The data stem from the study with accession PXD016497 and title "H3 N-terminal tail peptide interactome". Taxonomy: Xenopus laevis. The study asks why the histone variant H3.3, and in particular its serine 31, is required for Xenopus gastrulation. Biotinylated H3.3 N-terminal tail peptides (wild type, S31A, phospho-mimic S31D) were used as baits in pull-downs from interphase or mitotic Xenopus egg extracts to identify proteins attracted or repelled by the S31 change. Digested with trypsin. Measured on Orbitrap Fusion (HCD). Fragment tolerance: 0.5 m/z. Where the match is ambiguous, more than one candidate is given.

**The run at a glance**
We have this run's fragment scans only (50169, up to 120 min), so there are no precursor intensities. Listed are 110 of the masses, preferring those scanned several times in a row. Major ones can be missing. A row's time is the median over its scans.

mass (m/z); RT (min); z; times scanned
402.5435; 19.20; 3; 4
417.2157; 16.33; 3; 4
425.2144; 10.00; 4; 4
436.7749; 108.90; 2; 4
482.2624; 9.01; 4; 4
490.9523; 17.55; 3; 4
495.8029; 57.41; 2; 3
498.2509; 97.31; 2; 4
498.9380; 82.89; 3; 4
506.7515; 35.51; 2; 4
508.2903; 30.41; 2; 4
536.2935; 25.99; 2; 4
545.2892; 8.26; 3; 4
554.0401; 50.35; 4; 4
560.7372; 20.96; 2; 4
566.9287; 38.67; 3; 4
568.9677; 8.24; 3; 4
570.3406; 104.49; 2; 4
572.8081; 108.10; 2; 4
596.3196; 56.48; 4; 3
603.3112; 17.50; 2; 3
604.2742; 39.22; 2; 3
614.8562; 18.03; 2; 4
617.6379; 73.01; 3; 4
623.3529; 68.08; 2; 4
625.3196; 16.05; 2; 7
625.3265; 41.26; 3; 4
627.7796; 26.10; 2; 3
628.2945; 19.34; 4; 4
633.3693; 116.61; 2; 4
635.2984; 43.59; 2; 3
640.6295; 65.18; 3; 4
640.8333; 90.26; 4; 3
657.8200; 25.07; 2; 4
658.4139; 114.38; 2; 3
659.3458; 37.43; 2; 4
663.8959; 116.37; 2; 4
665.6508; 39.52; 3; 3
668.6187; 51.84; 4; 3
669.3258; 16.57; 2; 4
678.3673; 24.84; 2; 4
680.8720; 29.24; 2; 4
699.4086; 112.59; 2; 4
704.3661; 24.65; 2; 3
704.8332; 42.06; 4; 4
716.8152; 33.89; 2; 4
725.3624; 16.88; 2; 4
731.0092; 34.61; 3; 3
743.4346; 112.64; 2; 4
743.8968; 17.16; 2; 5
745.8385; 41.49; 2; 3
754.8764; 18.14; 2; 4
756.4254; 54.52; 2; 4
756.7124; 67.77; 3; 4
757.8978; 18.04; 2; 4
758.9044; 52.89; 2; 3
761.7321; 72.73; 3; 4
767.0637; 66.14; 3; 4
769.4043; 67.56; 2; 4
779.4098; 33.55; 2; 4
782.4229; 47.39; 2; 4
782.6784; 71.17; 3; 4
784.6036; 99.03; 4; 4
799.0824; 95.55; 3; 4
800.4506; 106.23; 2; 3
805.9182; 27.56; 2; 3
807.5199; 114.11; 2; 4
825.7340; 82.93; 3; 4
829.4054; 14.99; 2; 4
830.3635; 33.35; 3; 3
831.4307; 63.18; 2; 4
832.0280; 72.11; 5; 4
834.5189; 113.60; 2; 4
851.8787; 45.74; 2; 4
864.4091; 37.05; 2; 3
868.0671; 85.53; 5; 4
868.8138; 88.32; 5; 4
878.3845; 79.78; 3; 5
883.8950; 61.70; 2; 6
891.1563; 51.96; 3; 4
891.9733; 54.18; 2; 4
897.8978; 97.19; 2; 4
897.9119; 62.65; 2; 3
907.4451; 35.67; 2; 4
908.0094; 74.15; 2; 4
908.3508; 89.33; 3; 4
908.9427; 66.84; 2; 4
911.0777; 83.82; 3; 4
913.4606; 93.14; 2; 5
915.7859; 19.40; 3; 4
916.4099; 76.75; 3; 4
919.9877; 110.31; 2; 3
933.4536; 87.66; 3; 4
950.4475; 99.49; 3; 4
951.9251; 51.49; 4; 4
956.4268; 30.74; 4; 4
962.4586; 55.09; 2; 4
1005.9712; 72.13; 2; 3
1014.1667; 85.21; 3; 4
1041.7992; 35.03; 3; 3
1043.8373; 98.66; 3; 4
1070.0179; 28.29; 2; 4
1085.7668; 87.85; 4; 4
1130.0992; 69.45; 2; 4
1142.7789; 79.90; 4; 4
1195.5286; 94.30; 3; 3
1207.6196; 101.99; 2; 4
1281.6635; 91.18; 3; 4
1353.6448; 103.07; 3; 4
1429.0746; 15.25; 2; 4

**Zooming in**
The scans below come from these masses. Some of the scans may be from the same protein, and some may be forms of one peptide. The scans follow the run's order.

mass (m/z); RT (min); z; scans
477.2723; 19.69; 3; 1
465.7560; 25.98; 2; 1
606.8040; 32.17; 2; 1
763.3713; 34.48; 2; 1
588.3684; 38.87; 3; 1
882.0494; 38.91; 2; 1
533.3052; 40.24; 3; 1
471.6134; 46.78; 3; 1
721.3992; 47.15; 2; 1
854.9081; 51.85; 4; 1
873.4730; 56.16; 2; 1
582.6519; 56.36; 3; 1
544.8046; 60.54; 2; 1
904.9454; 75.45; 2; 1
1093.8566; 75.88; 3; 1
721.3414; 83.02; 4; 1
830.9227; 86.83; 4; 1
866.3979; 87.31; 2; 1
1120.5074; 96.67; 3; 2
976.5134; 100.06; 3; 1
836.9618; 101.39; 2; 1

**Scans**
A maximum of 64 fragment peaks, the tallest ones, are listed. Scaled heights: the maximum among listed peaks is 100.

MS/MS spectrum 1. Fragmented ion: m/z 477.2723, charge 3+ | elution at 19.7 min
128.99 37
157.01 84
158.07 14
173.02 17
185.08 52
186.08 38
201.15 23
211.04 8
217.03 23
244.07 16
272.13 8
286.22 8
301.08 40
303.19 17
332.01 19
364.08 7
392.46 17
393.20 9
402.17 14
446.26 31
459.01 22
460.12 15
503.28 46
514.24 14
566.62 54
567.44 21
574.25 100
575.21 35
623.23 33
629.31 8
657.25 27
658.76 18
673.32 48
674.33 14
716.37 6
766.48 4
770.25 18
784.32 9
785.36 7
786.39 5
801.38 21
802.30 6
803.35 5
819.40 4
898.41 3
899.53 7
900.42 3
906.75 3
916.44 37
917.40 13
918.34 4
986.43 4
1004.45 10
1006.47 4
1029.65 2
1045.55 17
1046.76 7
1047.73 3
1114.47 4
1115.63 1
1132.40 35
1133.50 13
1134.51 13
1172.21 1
Likeliest peptide: LAISEDQVATVRK
Estimated probability: 99%
Source protein: Echinoderm microtubule-associated protein-like 4 (eml4, Q2TAF3)
Interpreted peaks: 128.99 = y1-H2O; 157.01 = a2; 185.08 = b2; 303.19 = y2; 402.17 = y3; 459.01 = y8 2+; 503.28 = y4; 514.24 = b5; 566.62 = y10 2+; 574.25 = y5; 575.21 = y5 13C; 623.23 = y11 2+; 629.31 = b6; 658.76 = y12 2+; 673.32 = y6; 674.33 = y6 13C; 801.38 = y7; 802.30 = y7 13C; 898.41 = y8-H2O; 916.44 = y8; 917.40 = y8 13C; 1045.55 = y9; 1114.47 = y10-H2O; 1115.63 = y10-H2O 13C; 1132.40 = y10; 1133.50 = y10 13C

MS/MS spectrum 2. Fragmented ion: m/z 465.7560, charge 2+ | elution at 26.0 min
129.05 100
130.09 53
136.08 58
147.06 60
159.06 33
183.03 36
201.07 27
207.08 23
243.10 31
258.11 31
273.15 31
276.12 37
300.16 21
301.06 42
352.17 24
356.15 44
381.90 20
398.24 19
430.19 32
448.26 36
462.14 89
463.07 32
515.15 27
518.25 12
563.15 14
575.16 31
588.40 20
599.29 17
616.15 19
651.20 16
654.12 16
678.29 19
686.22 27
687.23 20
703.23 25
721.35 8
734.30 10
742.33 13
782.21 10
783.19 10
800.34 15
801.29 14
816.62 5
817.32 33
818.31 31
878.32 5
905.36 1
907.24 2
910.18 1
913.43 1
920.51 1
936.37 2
Likeliest peptide: LNQIWEK
Estimated probability: 99%
Source protein: Alpha-2-macroglobulin receptor-associated protein (XELAEV_18005070mg, A0A974DWL7)
Interpreted peaks: 129.05 = y1-H2O; 147.06 = y1; 159.06 = immonium W; 276.12 = y2; 352.17 = y5 2+; 356.15 = b3; 462.14 = y3; 463.07 = y3 13C; 575.16 = y4; 686.22 = y5-NH3; 703.23 = y5; 800.34 = y6-NH3; 817.32 = y6

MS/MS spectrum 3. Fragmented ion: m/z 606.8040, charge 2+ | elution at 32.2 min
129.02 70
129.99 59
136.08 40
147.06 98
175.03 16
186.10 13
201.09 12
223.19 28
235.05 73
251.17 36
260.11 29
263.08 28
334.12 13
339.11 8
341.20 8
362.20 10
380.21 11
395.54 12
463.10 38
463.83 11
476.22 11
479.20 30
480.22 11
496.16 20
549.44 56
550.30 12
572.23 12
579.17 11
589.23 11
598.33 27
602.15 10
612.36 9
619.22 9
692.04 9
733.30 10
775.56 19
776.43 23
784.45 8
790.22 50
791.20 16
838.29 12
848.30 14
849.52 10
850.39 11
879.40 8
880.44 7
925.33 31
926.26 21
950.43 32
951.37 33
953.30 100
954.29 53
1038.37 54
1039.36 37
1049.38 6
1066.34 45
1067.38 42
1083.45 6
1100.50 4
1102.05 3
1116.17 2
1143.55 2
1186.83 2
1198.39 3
Likeliest peptide: DFAERNGYIK
Estimated probability: 99%
Source protein: Large ribosomal subunit protein uL2 (rpl8, P41116)
Interpreted peaks: 129.02 = y1-H2O; 136.08 = immonium Y; 147.06 = y1; 235.05 = a2; 260.11 = y2; 263.08 = b2; 334.12 = b3; 463.10 = b4; 476.22 = y8 2+; 480.22 = y4; 549.44 = y9 2+; 602.15 = b5-NH3; 619.22 = b5; 733.30 = b6; 790.22 = b7; 791.20 = b7 13C; 879.40 = y7; 950.43 = y8; 953.30 = b8; 954.29 = b8 13C; 1049.38 = b9-NH3; 1066.34 = b9

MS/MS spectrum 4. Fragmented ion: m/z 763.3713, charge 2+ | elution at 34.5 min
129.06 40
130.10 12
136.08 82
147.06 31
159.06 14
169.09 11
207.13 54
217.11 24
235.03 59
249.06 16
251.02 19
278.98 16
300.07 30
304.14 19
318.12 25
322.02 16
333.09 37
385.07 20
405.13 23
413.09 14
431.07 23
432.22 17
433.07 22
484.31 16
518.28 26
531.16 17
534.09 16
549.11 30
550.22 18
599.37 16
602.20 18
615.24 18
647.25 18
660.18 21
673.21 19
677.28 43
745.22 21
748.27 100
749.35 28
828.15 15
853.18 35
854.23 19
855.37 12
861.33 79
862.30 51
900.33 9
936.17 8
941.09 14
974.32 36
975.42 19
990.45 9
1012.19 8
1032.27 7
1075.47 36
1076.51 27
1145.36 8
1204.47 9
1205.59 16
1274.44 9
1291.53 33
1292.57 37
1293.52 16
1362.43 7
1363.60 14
Likeliest peptide: YASETLLAQSEDAK
Estimated probability: 99%
Source protein: Pre-mRNA-splicing factor ISY1 homolog (isy1.L, Q6GQ78)
Interpreted peaks: 129.06 = y1-H2O; 147.06 = y1; 207.13 = a2; 217.11 = b2-H2O; 235.03 = b2; 304.14 = b3-H2O; 322.02 = b3; 333.09 = y3; 431.07 = y8 2+; 433.07 = b4-H2O; 531.16 = y5-H2O; 534.09 = b5-H2O; 549.11 = y5; 647.25 = b6-H2O; 660.18 = y6-NH3; 677.28 = y6; 748.27 = y7; 749.35 = y7 13C; 861.33 = y8; 862.30 = y8 13C; 974.32 = y9; 975.42 = y9 13C; 1075.47 = y10; 1076.51 = y10 13C; 1204.47 = y11; 1291.53 = y12; 1362.43 = b13-NH3

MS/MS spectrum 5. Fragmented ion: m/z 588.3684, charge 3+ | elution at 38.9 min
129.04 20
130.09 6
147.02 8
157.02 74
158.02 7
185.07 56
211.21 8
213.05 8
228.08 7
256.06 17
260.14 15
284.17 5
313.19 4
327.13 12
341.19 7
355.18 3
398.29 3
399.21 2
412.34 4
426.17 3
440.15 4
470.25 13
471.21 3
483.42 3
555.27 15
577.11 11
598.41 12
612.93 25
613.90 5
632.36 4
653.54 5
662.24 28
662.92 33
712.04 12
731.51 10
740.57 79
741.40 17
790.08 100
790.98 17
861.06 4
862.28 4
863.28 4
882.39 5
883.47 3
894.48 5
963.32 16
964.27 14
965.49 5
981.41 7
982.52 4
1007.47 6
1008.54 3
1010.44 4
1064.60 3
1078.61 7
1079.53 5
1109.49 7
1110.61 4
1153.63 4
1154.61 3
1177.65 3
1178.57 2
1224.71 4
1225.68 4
Likeliest peptide: AIVGVVAGGGRIDKPILK
Estimated probability: 99%
Source protein: Large ribosomal subunit protein uL2 (rpl8, P41116)
Interpreted peaks: 129.04 = y1-H2O; 147.02 = y1; 157.02 = a2; 185.07 = b2; 256.06 = a3; 260.14 = y2; 284.17 = b3; 313.19 = a4; 341.19 = b4; 355.18 = y3-H2O; 440.15 = b5; 470.25 = y4; 471.21 = y4 13C; 577.11 = y11 2+; 598.41 = y5; 612.93 = y12 2+; 662.24 = y13 2+; 712.04 = y14 2+; 731.51 = y15-H2O 2+; 740.57 = y15 2+; 790.08 = y16 2+; 1078.61 = y10-H2O; 1079.53 = y10-H2O 13C; 1153.63 = y11; 1154.61 = y11 13C; 1224.71 = y12; 1225.68 = y12 13C

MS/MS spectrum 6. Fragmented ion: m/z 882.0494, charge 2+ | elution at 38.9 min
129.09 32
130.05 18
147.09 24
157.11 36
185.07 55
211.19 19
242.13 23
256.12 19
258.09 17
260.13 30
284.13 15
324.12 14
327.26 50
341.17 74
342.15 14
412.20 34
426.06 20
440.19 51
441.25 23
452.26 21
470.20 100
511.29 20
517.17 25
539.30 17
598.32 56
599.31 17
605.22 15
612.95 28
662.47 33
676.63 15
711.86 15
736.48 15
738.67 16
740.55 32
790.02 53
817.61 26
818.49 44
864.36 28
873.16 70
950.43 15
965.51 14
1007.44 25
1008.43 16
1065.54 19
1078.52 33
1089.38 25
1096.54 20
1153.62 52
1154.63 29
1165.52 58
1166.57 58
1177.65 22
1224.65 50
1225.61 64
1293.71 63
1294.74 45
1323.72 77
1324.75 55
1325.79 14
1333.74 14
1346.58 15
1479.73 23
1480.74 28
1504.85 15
Same neutral mass as scan 5, in a different charge state and at about the same time. The peaks in common include that scan's y5, y11, y12, y12 2+, y13 2+, y14 2+, y15 2+ and y16 2+.
Likeliest peptide: AIVGVVAGGGRIDKPILK
Estimated probability: 99%
Source protein: Large ribosomal subunit protein uL2 (rpl8, P41116)
Interpreted peaks: 129.09 = y1-H2O; 147.09 = y1; 157.11 = a2; 185.07 = b2; 242.13 = y2-H2O; 256.12 = a3; 260.13 = y2; 284.13 = b3; 324.12 = b4-NH3; 341.17 = b4; 412.20 = a5; 440.19 = b5; 452.26 = y4-H2O; 470.20 = y4; 511.29 = a6; 539.30 = b6; 598.32 = y5; 599.31 = y5 13C; 612.95 = y12 2+; 662.47 = y13 2+; 711.86 = y14 2+; 740.55 = y15 2+; 790.02 = y16 2+; 873.16 = precursor-H2O 2+; 965.51 = y8-NH3; 1096.54 = y10; 1153.62 = y11; 1154.63 = y11 13C; 1165.52 = b13; 1224.65 = y12; 1293.71 = b14; 1294.74 = b14 13C; 1323.72 = y13; 1324.75 = y13 13C; 1479.73 = y15

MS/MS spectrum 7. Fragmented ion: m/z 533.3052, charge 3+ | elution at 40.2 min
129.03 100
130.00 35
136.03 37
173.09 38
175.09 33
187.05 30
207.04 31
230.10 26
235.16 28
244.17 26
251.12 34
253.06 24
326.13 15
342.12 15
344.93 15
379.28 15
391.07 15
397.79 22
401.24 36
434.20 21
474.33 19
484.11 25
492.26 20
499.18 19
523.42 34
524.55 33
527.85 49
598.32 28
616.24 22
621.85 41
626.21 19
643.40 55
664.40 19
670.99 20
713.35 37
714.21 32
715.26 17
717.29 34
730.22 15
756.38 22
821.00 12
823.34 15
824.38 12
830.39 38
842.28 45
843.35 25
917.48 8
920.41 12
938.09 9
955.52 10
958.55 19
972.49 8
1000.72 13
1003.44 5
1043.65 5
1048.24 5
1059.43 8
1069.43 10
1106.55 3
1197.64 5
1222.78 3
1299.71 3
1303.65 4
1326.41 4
Likeliest peptide: IRDVNDEINKLIR
Estimated probability: 99%
Source protein: Pre-mRNA-splicing factor ISY1 homolog (isy1.L, Q6GQ78)
Interpreted peaks: 175.09 = y1; 253.06 = y6 3+ or b2-NH3; 401.24 = y3; 492.26 = y8-NH3 2+ or y8-H2O 2+; 598.32 = b5; 643.40 = y5; 713.35 = b6; 756.38 = y6; 842.28 = b7; 843.35 = b7 13C; 955.52 = b8; 1069.43 = b9; 1197.64 = b10

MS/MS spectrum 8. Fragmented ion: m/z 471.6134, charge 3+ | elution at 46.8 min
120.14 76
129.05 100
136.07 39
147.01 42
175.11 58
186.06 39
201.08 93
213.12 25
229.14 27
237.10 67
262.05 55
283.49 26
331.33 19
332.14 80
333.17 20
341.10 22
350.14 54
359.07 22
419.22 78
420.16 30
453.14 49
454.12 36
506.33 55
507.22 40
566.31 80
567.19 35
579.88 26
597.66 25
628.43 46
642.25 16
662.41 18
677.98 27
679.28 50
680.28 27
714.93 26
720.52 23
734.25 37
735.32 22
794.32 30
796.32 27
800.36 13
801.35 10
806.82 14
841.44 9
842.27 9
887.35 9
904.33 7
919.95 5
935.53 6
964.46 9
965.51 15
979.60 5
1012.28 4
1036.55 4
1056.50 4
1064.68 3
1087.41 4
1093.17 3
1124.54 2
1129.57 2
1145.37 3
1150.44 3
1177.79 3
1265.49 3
Likeliest peptide: VHLVGIDIFSGKK
Estimated probability: 99%
Source protein: Eukaryotic translation initiation factor 5A (eif5a.S, A0A1L8G435)
Interpreted peaks: 120.14 = immonium F; 129.05 = y1-H2O; 147.01 = y1; 237.10 = b2; 331.33 = y6-H2O 2+; 332.14 = y3; 350.14 = b3; 419.22 = y4; 420.16 = y4 13C; 506.33 = b5; 566.31 = y5; 567.19 = y5 13C; 579.88 = y11-H2O 2+; 679.28 = y6; 680.28 = y6 13C; 734.25 = b7; 735.32 = b7 13C; 794.32 = y7; 964.46 = y9

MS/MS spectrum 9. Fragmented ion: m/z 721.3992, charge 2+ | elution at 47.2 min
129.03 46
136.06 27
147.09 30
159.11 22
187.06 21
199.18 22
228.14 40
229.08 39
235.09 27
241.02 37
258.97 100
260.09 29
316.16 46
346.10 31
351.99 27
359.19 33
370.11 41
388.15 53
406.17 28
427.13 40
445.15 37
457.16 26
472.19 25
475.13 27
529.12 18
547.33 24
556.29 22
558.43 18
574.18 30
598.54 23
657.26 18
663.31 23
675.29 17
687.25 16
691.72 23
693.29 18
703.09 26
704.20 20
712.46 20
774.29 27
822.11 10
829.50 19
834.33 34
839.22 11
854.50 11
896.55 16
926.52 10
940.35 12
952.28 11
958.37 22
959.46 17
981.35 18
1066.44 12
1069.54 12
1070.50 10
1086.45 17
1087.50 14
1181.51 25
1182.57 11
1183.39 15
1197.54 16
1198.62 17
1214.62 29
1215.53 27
Likeliest peptide: VQQQEDEIIVLK
Estimated probability: 99%
Source protein: a variant or close relative of Echinoderm microtubule-associated protein-like 4 (eml4, Q2TAF3)
Interpreted peaks: 129.03 = y1-H2O; 147.09 = y1; 228.14 = b2; 359.19 = y3; 472.19 = y4; 712.46 = precursor-H2O 2+; 829.50 = y7; 958.37 = y8; 1066.44 = b9-NH3; 1069.54 = y9-NH3; 1070.50 = y9-NH3 13C; 1086.45 = y9; 1087.50 = y9 13C; 1214.62 = y10; 1215.53 = y10 13C

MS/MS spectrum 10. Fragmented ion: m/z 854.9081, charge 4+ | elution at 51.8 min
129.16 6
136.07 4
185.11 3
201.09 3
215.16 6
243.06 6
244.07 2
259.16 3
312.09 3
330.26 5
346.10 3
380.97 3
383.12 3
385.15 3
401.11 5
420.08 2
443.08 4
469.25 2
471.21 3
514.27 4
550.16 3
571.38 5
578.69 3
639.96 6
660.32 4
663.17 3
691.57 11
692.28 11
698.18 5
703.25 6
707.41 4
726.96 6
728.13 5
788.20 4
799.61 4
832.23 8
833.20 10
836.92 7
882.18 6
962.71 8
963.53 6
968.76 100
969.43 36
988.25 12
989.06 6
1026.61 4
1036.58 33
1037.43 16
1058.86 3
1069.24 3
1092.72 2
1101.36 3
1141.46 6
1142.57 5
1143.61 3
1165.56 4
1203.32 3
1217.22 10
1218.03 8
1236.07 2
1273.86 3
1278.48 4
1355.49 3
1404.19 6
Likeliest peptide: IEEAAPPYLCEEPPEGAVKDHPQQQPGMISR
Estimated probability: 90%
Source protein: Transmembrane protein 263-B (tmem263-b, Q5U4X2)
Interpreted peaks: 136.07 = immonium Y; 215.16 = a2; 243.06 = b2; 443.08 = b4; 514.27 = b5; 571.38 = y10 2+; 639.96 = y11 2+; 660.32 = y6; 691.57 = y19 3+; 968.76 = y26 3+; 988.25 = y18 2+; 1026.61 = y9-H2O; 1036.58 = y19 2+; 1141.46 = y10; 1142.57 = y10 13C; 1165.56 = y21 2+; 1217.22 = y22 2+; 1273.86 = y23 2+

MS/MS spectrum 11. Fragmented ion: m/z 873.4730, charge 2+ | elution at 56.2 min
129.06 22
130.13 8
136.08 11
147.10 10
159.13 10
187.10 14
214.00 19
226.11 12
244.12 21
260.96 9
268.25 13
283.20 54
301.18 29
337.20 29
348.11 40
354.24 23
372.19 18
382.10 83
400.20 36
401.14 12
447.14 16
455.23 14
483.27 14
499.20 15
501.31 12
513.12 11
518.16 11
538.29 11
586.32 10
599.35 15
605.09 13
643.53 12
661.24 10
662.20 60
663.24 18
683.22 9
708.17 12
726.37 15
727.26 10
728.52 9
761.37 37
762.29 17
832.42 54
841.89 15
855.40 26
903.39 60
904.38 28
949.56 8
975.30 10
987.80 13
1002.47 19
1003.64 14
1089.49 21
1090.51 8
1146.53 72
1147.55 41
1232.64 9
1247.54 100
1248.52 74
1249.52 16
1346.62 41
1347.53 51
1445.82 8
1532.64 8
Likeliest peptide: GGVSVVTGSVAAVGSAVSNK
Estimated probability: 99%
Source protein: Transmembrane protein 263-B (tmem263-b, Q5U4X2)
Interpreted peaks: 129.06 = y1-H2O; 147.10 = y1; 214.00 = b3; 244.12 = y2-NH3; 260.96 = y2; 283.20 = b4-H2O; 301.18 = b4; 348.11 = y3; 372.19 = a5; 382.10 = b5-H2O; 400.20 = b5; 401.14 = b5 13C; 447.14 = y4; 499.20 = b6; 518.16 = y5; 662.20 = y7; 663.24 = y7 13C; 726.37 = b9-H2O; 761.37 = y8; 762.29 = y8 13C; 832.42 = y9; 903.39 = y10; 904.38 = y10 13C; 1002.47 = y11; 1003.64 = y11 13C; 1089.49 = y12; 1090.51 = y12 13C; 1146.53 = y13; 1147.55 = y13 13C; 1247.54 = y14; 1248.52 = y14 13C; 1346.62 = y15; 1445.82 = y16; 1532.64 = y17

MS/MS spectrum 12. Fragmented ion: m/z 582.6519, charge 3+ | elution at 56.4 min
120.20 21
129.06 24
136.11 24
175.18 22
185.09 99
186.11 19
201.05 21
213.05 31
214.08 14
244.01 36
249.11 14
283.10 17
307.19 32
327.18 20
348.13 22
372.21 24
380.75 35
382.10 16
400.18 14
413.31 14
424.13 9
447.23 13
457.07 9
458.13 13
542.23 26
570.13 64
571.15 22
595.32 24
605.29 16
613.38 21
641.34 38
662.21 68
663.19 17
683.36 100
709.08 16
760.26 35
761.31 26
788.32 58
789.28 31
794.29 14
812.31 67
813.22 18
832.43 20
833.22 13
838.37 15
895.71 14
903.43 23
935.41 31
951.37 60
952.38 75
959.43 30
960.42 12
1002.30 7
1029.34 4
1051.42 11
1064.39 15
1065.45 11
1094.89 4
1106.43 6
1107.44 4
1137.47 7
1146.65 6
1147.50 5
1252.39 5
The same neutral mass as scan 11, at another charge and at about the same time. The peaks in common include scan 11's b5, y3, y4, y7, y9, y10, y11 and y13.
Likeliest peptide: GGVSVVTGSVAAVGSAVSNK
Estimated probability: 99%
Source protein: Transmembrane protein 263-B (tmem263-b, Q5U4X2)
Interpreted peaks: 129.06 = y1-H2O; 283.10 = b4-H2O; 348.13 = y3; 382.10 = b5-H2O; 400.18 = b5; 413.31 = b10-H2O 2+; 447.23 = y4; 458.13 = b11 2+; 605.29 = y6; 641.34 = b16-H2O 2+; 662.21 = y7; 663.19 = y7 13C; 832.43 = y9; 903.43 = y10; 1002.30 = y11; 1146.65 = y13; 1147.50 = y13 13C

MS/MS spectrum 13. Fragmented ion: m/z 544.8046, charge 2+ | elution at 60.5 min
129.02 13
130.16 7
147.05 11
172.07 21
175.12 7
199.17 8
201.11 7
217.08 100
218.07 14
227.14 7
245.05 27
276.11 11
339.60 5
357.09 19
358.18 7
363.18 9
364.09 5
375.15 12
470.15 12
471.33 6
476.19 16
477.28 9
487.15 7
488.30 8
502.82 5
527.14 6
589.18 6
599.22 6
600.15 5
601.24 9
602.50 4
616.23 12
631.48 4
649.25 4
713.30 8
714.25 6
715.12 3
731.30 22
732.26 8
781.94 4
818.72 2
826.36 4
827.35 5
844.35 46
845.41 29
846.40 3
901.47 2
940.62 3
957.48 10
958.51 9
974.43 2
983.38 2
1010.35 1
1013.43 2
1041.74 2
Likeliest peptide: MLLDQIVEK
Estimated probability: 99%
Source protein: Far upstream element-binding protein 1 (fubp1.L, Q6IRB9)
Interpreted peaks: 129.02 = y1-H2O; 147.05 = y1; 217.08 = a2; 227.14 = b2-H2O; 245.05 = b2; 276.11 = y2; 357.09 = y3-H2O or y6-H2O 2+; 375.15 = y3; 470.15 = y4-H2O or y8-H2O 2+; 488.30 = y4; 599.22 = y5-NH3; 601.24 = b5; 616.23 = y5; 713.30 = y6-H2O; 731.30 = y6; 732.26 = y6 13C; 826.36 = y7-H2O; 827.35 = y7-NH3; 844.35 = y7; 845.41 = y7 13C; 957.48 = y8

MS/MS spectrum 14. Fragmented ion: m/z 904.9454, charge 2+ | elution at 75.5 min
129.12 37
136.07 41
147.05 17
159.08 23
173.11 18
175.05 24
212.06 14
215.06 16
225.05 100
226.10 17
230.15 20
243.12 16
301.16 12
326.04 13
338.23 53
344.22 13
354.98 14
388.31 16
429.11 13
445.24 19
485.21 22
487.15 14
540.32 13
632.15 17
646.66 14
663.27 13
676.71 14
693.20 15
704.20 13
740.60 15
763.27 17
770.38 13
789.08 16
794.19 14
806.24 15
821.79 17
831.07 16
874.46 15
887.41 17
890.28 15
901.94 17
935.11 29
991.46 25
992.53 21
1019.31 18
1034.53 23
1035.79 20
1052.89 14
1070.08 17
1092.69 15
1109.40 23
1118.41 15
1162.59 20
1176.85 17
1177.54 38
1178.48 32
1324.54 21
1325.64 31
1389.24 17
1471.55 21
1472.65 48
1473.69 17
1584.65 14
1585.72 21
Likeliest peptide: SHIFFWTWSGNSLAR
Estimated probability: 99%
Source protein: Echinoderm microtubule-associated protein-like 4 (eml4, Q2TAF3)
Interpreted peaks: 159.08 = immonium W; 175.05 = y1; 225.05 = b2; 338.23 = b3; 429.11 = y4-NH3; 485.21 = b4; 632.15 = b5; 704.20 = y7; 890.28 = y8; 991.46 = y9; 1177.54 = y10; 1178.48 = y10 13C; 1324.54 = y11; 1471.55 = y12; 1584.65 = y13

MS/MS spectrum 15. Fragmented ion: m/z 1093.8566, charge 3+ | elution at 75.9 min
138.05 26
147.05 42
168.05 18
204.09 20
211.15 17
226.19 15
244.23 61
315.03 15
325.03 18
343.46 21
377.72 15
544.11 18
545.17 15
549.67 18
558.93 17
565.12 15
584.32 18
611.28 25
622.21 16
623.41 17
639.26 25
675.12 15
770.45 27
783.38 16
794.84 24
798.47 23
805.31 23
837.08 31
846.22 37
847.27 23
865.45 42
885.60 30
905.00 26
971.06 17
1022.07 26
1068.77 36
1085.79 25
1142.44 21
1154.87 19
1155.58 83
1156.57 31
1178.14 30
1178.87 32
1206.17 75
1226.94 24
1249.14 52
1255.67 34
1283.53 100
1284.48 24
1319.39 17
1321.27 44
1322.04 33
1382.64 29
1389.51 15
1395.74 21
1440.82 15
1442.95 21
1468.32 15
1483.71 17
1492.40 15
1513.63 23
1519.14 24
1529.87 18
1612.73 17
Likeliest peptide: VDAESHMVGSYGPRVEEYEFLTPLEEAPK
Estimated probability: 90%
Source protein: Rho GDP dissociation inhibitor (GDI) gamma L homeolog isoform X1 (arhgdig.L, A0A8J0TTL3)
Interpreted peaks: 147.05 = y1; 226.19 = y2-H2O; 244.23 = y2; 315.03 = y3; 611.28 = a6; 639.26 = b6; 770.45 = b7; 783.38 = y7; 865.45 = b23 3+; 1068.77 = b19 2+; 1142.44 = b20 2+; 1206.17 = y21 2+; 1249.14 = b22 2+; 1255.67 = y22 2+; 1321.27 = y23 2+; 1389.51 = y24 2+; 1519.14 = b27 2+

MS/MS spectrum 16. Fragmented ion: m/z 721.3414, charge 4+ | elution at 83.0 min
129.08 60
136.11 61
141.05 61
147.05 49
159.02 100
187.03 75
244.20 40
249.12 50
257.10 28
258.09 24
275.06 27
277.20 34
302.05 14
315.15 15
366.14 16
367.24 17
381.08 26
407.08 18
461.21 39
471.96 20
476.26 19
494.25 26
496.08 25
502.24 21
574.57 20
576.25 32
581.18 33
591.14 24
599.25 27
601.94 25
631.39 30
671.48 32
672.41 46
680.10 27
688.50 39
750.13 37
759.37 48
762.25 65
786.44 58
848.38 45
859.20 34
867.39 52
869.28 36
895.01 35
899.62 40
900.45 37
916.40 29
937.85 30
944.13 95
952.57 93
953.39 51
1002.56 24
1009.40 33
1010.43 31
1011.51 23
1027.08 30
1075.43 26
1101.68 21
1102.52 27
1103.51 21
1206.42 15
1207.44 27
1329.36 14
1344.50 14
Likeliest peptide: ADSGVHLSVIDDSNEHMLTVWDWQK
Estimated probability: 99%
Source protein: Echinoderm microtubule-associated protein-like 4 (eml4, Q2TAF3)
Interpreted peaks: 129.08 = y1-H2O; 147.05 = y1; 159.02 = immonium W; 187.03 = b2; 257.10 = y2-H2O; 275.06 = y2; 461.21 = y3; 576.25 = y4; 672.41 = y10 2+; 680.10 = b7; 762.25 = y5; 848.38 = b9-H2O; 895.01 = y14 2+; 899.62 = y23 3+; 937.85 = y24 3+; 952.57 = y15 2+; 1002.56 = b19-H2O 2+; 1009.40 = y16 2+; 1075.43 = y8; 1206.42 = y9

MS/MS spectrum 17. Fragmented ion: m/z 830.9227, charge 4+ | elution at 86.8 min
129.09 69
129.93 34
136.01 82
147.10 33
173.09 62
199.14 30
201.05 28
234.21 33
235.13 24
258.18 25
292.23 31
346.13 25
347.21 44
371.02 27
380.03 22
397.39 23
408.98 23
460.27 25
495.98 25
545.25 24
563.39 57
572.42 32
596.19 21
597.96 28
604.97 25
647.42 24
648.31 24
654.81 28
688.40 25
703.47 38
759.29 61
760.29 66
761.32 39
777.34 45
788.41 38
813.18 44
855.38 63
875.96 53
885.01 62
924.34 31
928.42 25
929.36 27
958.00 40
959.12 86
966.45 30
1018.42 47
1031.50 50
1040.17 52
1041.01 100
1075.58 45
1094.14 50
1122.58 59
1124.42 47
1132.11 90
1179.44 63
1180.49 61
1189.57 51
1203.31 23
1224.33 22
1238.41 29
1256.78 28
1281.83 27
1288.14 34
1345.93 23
Likeliest peptide: VTYKAPVPTGEVYFSESFDKGSLDGWILSK
Estimated probability: 99%
Source protein: Calnexin (canx.S, Q7ZXJ1)
Interpreted peaks: 129.09 = y1-H2O; 136.01 = immonium Y; 147.10 = y1; 173.09 = a2; 201.05 = b2; 234.21 = y2; 346.13 = b3-H2O; 347.21 = y3; 380.03 = b7 2+; 460.27 = y4; 545.25 = b5-H2O; 563.39 = b5; 572.42 = b11 2+; 703.47 = y6; 759.29 = b7; 885.01 = y16 2+ or b16 2+; 928.42 = b17 2+; 1018.42 = y9; 1040.17 = y18 2+; 1041.01 = y28 3+; 1075.58 = y10; 1281.83 = y23 2+

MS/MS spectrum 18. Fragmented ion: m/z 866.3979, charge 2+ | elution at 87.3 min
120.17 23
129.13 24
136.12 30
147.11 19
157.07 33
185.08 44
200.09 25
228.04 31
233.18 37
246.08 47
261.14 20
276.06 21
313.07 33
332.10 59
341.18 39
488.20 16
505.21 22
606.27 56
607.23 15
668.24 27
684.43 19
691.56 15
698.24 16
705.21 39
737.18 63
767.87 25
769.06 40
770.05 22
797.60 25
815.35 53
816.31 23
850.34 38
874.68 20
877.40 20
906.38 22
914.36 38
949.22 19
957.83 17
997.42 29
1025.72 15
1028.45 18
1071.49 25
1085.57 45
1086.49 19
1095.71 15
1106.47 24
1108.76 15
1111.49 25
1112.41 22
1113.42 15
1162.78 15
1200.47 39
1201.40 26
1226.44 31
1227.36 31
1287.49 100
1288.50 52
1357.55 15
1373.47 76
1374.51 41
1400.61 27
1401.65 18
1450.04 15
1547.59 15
Likeliest peptide: SGTIFDNFLMTNDEK
Estimated probability: 99%
Source protein: Calreticulin (calr.L, Q7ZWU8)
Interpreted peaks: 120.17 = immonium F; 129.13 = y1-H2O; 147.11 = y1; 228.04 = b3-H2O; 246.08 = b3; 276.06 = y2; 341.18 = b4-H2O; 488.20 = b5-H2O or y4-NH3; 505.21 = y4; 606.27 = y5; 607.23 = y5 13C; 737.18 = y6; 850.34 = y7; 997.42 = y8; 1111.49 = y9; 1112.41 = y9 13C; 1226.44 = y10; 1373.47 = y11; 1374.51 = y11 13C

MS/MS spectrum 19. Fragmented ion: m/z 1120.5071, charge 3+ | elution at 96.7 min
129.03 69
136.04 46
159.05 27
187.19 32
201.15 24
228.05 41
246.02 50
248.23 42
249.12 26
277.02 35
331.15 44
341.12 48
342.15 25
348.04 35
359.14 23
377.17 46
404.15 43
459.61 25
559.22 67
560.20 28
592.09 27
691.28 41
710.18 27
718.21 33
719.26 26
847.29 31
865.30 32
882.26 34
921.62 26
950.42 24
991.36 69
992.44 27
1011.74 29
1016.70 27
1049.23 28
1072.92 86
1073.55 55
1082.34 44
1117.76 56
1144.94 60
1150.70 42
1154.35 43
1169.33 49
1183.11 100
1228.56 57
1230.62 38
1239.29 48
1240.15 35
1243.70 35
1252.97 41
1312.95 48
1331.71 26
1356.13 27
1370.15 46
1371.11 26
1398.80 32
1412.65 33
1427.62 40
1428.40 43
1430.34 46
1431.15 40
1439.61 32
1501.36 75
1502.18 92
Likeliest peptide: SGTIFDNFLMTNDEKYAEEYGNETWGVTK
Estimated probability: 99%
Source protein: Calreticulin (calr.L, Q7ZWU8)
Interpreted peaks: 129.03 = y1-H2O; 136.04 = immonium Y; 159.05 = immonium W; 228.05 = b3-H2O; 246.02 = b3; 248.23 = y2; 341.12 = b4-H2O; 359.14 = b4; 404.15 = y4; 691.28 = y6; 882.26 = b8; 991.36 = y9; 992.44 = y9 13C; 1117.76 = y19 2+; 1154.35 = y10; 1183.11 = y20 2+; 1239.29 = y21 2+; 1312.95 = y22 2+; 1370.15 = y23 2+; 1412.65 = y12; 1427.62 = y24 2+; 1501.36 = y25 2+

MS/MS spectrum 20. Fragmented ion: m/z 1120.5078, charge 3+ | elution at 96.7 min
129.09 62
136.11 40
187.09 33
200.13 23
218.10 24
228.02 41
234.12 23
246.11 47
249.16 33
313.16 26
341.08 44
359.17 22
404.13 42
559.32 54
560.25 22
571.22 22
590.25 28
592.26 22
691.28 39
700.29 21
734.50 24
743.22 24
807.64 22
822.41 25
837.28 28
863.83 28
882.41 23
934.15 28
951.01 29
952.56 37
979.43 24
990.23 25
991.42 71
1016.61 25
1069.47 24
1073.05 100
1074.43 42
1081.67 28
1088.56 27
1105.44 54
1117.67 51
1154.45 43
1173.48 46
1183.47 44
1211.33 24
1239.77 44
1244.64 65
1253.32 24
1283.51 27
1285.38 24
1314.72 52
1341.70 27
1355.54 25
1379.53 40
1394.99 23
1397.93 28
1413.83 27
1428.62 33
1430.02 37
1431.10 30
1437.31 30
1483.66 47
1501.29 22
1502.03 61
Same precursor as scan 19 and at about the same time. The peaks in common include that scan's y4, y6, y9, y10, y19 2+, y20 2+, y21 2+ and y25 2+.
Likeliest peptide: SGTIFDNFLMTNDEKYAEEYGNETWGVTK
Estimated probability: 99%
Source protein: Calreticulin (calr.L, Q7ZWU8)
Interpreted peaks: 129.09 = y1-H2O; 136.11 = immonium Y; 218.10 = a3; 228.02 = b3-H2O; 246.11 = b3; 341.08 = b4-H2O; 359.17 = b4; 404.13 = y4; 590.25 = y5; 592.26 = y15 3+; 691.28 = y6; 882.41 = b8; 952.56 = y16 2+; 991.42 = y9; 1117.67 = y19 2+; 1154.45 = y10; 1183.47 = y20 2+; 1239.77 = y21 2+; 1283.51 = y11; 1483.66 = y13; 1501.29 = y25 2+

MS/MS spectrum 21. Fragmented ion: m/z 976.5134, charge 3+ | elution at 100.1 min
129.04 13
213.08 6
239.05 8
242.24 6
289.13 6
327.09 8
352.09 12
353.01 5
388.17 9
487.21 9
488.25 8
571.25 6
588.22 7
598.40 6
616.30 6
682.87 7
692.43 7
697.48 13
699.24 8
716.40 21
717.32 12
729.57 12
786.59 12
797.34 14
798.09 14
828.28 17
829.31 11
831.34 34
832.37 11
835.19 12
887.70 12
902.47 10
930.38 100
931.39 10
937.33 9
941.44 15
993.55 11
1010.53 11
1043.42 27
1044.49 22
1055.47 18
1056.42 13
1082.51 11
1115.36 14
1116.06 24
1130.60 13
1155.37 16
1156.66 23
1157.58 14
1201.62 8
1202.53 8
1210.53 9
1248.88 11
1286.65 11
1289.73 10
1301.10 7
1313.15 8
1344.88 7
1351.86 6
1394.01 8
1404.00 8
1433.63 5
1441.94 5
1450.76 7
Likeliest peptide: THLYTLVLNPDNNFEILVDQTVVNR
Estimated probability: 99%
Source protein: Calnexin (canx.S, Q7ZXJ1)
Interpreted peaks: 239.05 = b2; 289.13 = y2; 352.09 = b3; 388.17 = y3; 487.21 = y4; 571.25 = y5-NH3; 588.22 = y5; 616.30 = b5; 699.24 = y6-NH3; 716.40 = y6; 717.32 = y6 13C; 828.28 = b7; 829.31 = b7 13C; 831.34 = y7; 832.37 = y7 13C; 930.38 = y8; 931.39 = y8 13C; 941.44 = b8; 1043.42 = y9; 1044.49 = y9 13C; 1055.47 = b9; 1056.42 = b9 13C; 1156.66 = y10 or y20 2+

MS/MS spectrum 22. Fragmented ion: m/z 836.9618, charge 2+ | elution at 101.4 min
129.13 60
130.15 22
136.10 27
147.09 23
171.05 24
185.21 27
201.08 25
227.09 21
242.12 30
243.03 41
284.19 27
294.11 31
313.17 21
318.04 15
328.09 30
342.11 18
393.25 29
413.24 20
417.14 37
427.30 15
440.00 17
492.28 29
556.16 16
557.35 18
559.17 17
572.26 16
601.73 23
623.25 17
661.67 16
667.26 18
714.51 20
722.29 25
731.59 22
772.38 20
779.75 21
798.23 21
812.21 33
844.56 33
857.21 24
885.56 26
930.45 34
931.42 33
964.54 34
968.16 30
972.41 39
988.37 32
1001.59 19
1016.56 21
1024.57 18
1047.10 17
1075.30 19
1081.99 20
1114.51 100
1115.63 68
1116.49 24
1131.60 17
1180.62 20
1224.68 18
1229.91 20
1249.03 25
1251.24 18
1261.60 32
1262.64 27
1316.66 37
Likeliest peptide: VALQFPDDLLLDSVK
Estimated probability: 90%
Source protein: 2-(3-amino-3-carboxypropyl)histidine synthase subunit 2 (dph2, Q6DE00)
Interpreted peaks: 129.13 = y1-H2O; 147.09 = y1; 171.05 = b2; 284.19 = b3; 559.17 = b5; 1114.51 = y10; 1115.63 = y10 13C; 1261.60 = y11; 1262.64 = y11 13C

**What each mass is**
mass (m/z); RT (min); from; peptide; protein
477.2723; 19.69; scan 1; LAISEDQVATVRK; eml4
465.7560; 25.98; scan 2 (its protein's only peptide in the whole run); LNQIWEK; Alpha-2-macroglobulin receptor-associated protein (A0A974DWL7) (rests on one peptide)
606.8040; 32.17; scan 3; DFAERNGYIK; rpl8
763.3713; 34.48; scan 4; YASETLLAQSEDAK; isy1.L
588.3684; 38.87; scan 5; AIVGVVAGGGRIDKPILK; rpl8
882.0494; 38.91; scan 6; AIVGVVAGGGRIDKPILK; rpl8
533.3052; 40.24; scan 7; IRDVNDEINKLIR; isy1.L
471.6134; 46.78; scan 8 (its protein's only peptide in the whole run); VHLVGIDIFSGKK; eif5a.S (rests on one peptide)
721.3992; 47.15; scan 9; VQQQEDEIIVLK; a variant or close relative of eml4
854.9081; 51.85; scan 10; IEEAAPPYLCEEPPEGAVKDHPQQQPGMISR; tmem263-b
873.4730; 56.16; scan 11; GGVSVVTGSVAAVGSAVSNK; tmem263-b
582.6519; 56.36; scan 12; GGVSVVTGSVAAVGSAVSNK; tmem263-b
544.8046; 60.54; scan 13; MLLDQIVEK; fubp1.L
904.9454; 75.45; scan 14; SHIFFWTWSGNSLAR; eml4
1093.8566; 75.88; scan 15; VDAESHMVGSYGPRVEEYEFLTPLEEAPK; arhgdig.L
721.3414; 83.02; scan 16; ADSGVHLSVIDDSNEHMLTVWDWQK; eml4
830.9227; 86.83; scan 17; VTYKAPVPTGEVYFSESFDKGSLDGWILSK; canx.S
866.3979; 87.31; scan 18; SGTIFDNFLMTNDEK; calr.L
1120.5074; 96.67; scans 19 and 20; SGTIFDNFLMTNDEKYAEEYGNETWGVTK; calr.L
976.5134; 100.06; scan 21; THLYTLVLNPDNNFEILVDQTVVNR; canx.S
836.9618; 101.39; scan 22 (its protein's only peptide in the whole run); VALQFPDDLLLDSVK; dph2 (rests on one peptide)

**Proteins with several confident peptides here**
- Scans 1, 9, 14 and 16: 4 peptides of Echinoderm microtubule-associated protein-like 4 (eml4, Q2TAF3) or of its close relatives.
- Scans 3, 5 and 6: 2 peptides of Large ribosomal subunit protein uL2 (rpl8, P41116). These scans cover residues 33-42 and 164-181 of its 257 residues.
- Scans 4 and 7: 2 peptides of Pre-mRNA-splicing factor ISY1 homolog (isy1.L, Q6GQ78). These scans cover residues 70-82 and 266-279 of its 284 residues.
- Scans 10, 11 and 12: 2 peptides of Transmembrane protein 263-B (tmem263-b, Q5U4X2). These scans cover residues 7-37 and 85-104 of its 114 residues.
- Scans 17 and 21: 2 peptides of Calnexin (canx.S, Q7ZXJ1). These scans cover residues 70-99 and 247-271 of its 611 residues.
- Scans 18, 19 and 20: 2 peptides of Calreticulin (calr.L, Q7ZWU8). These scans cover residues 324-352 of its 413 residues.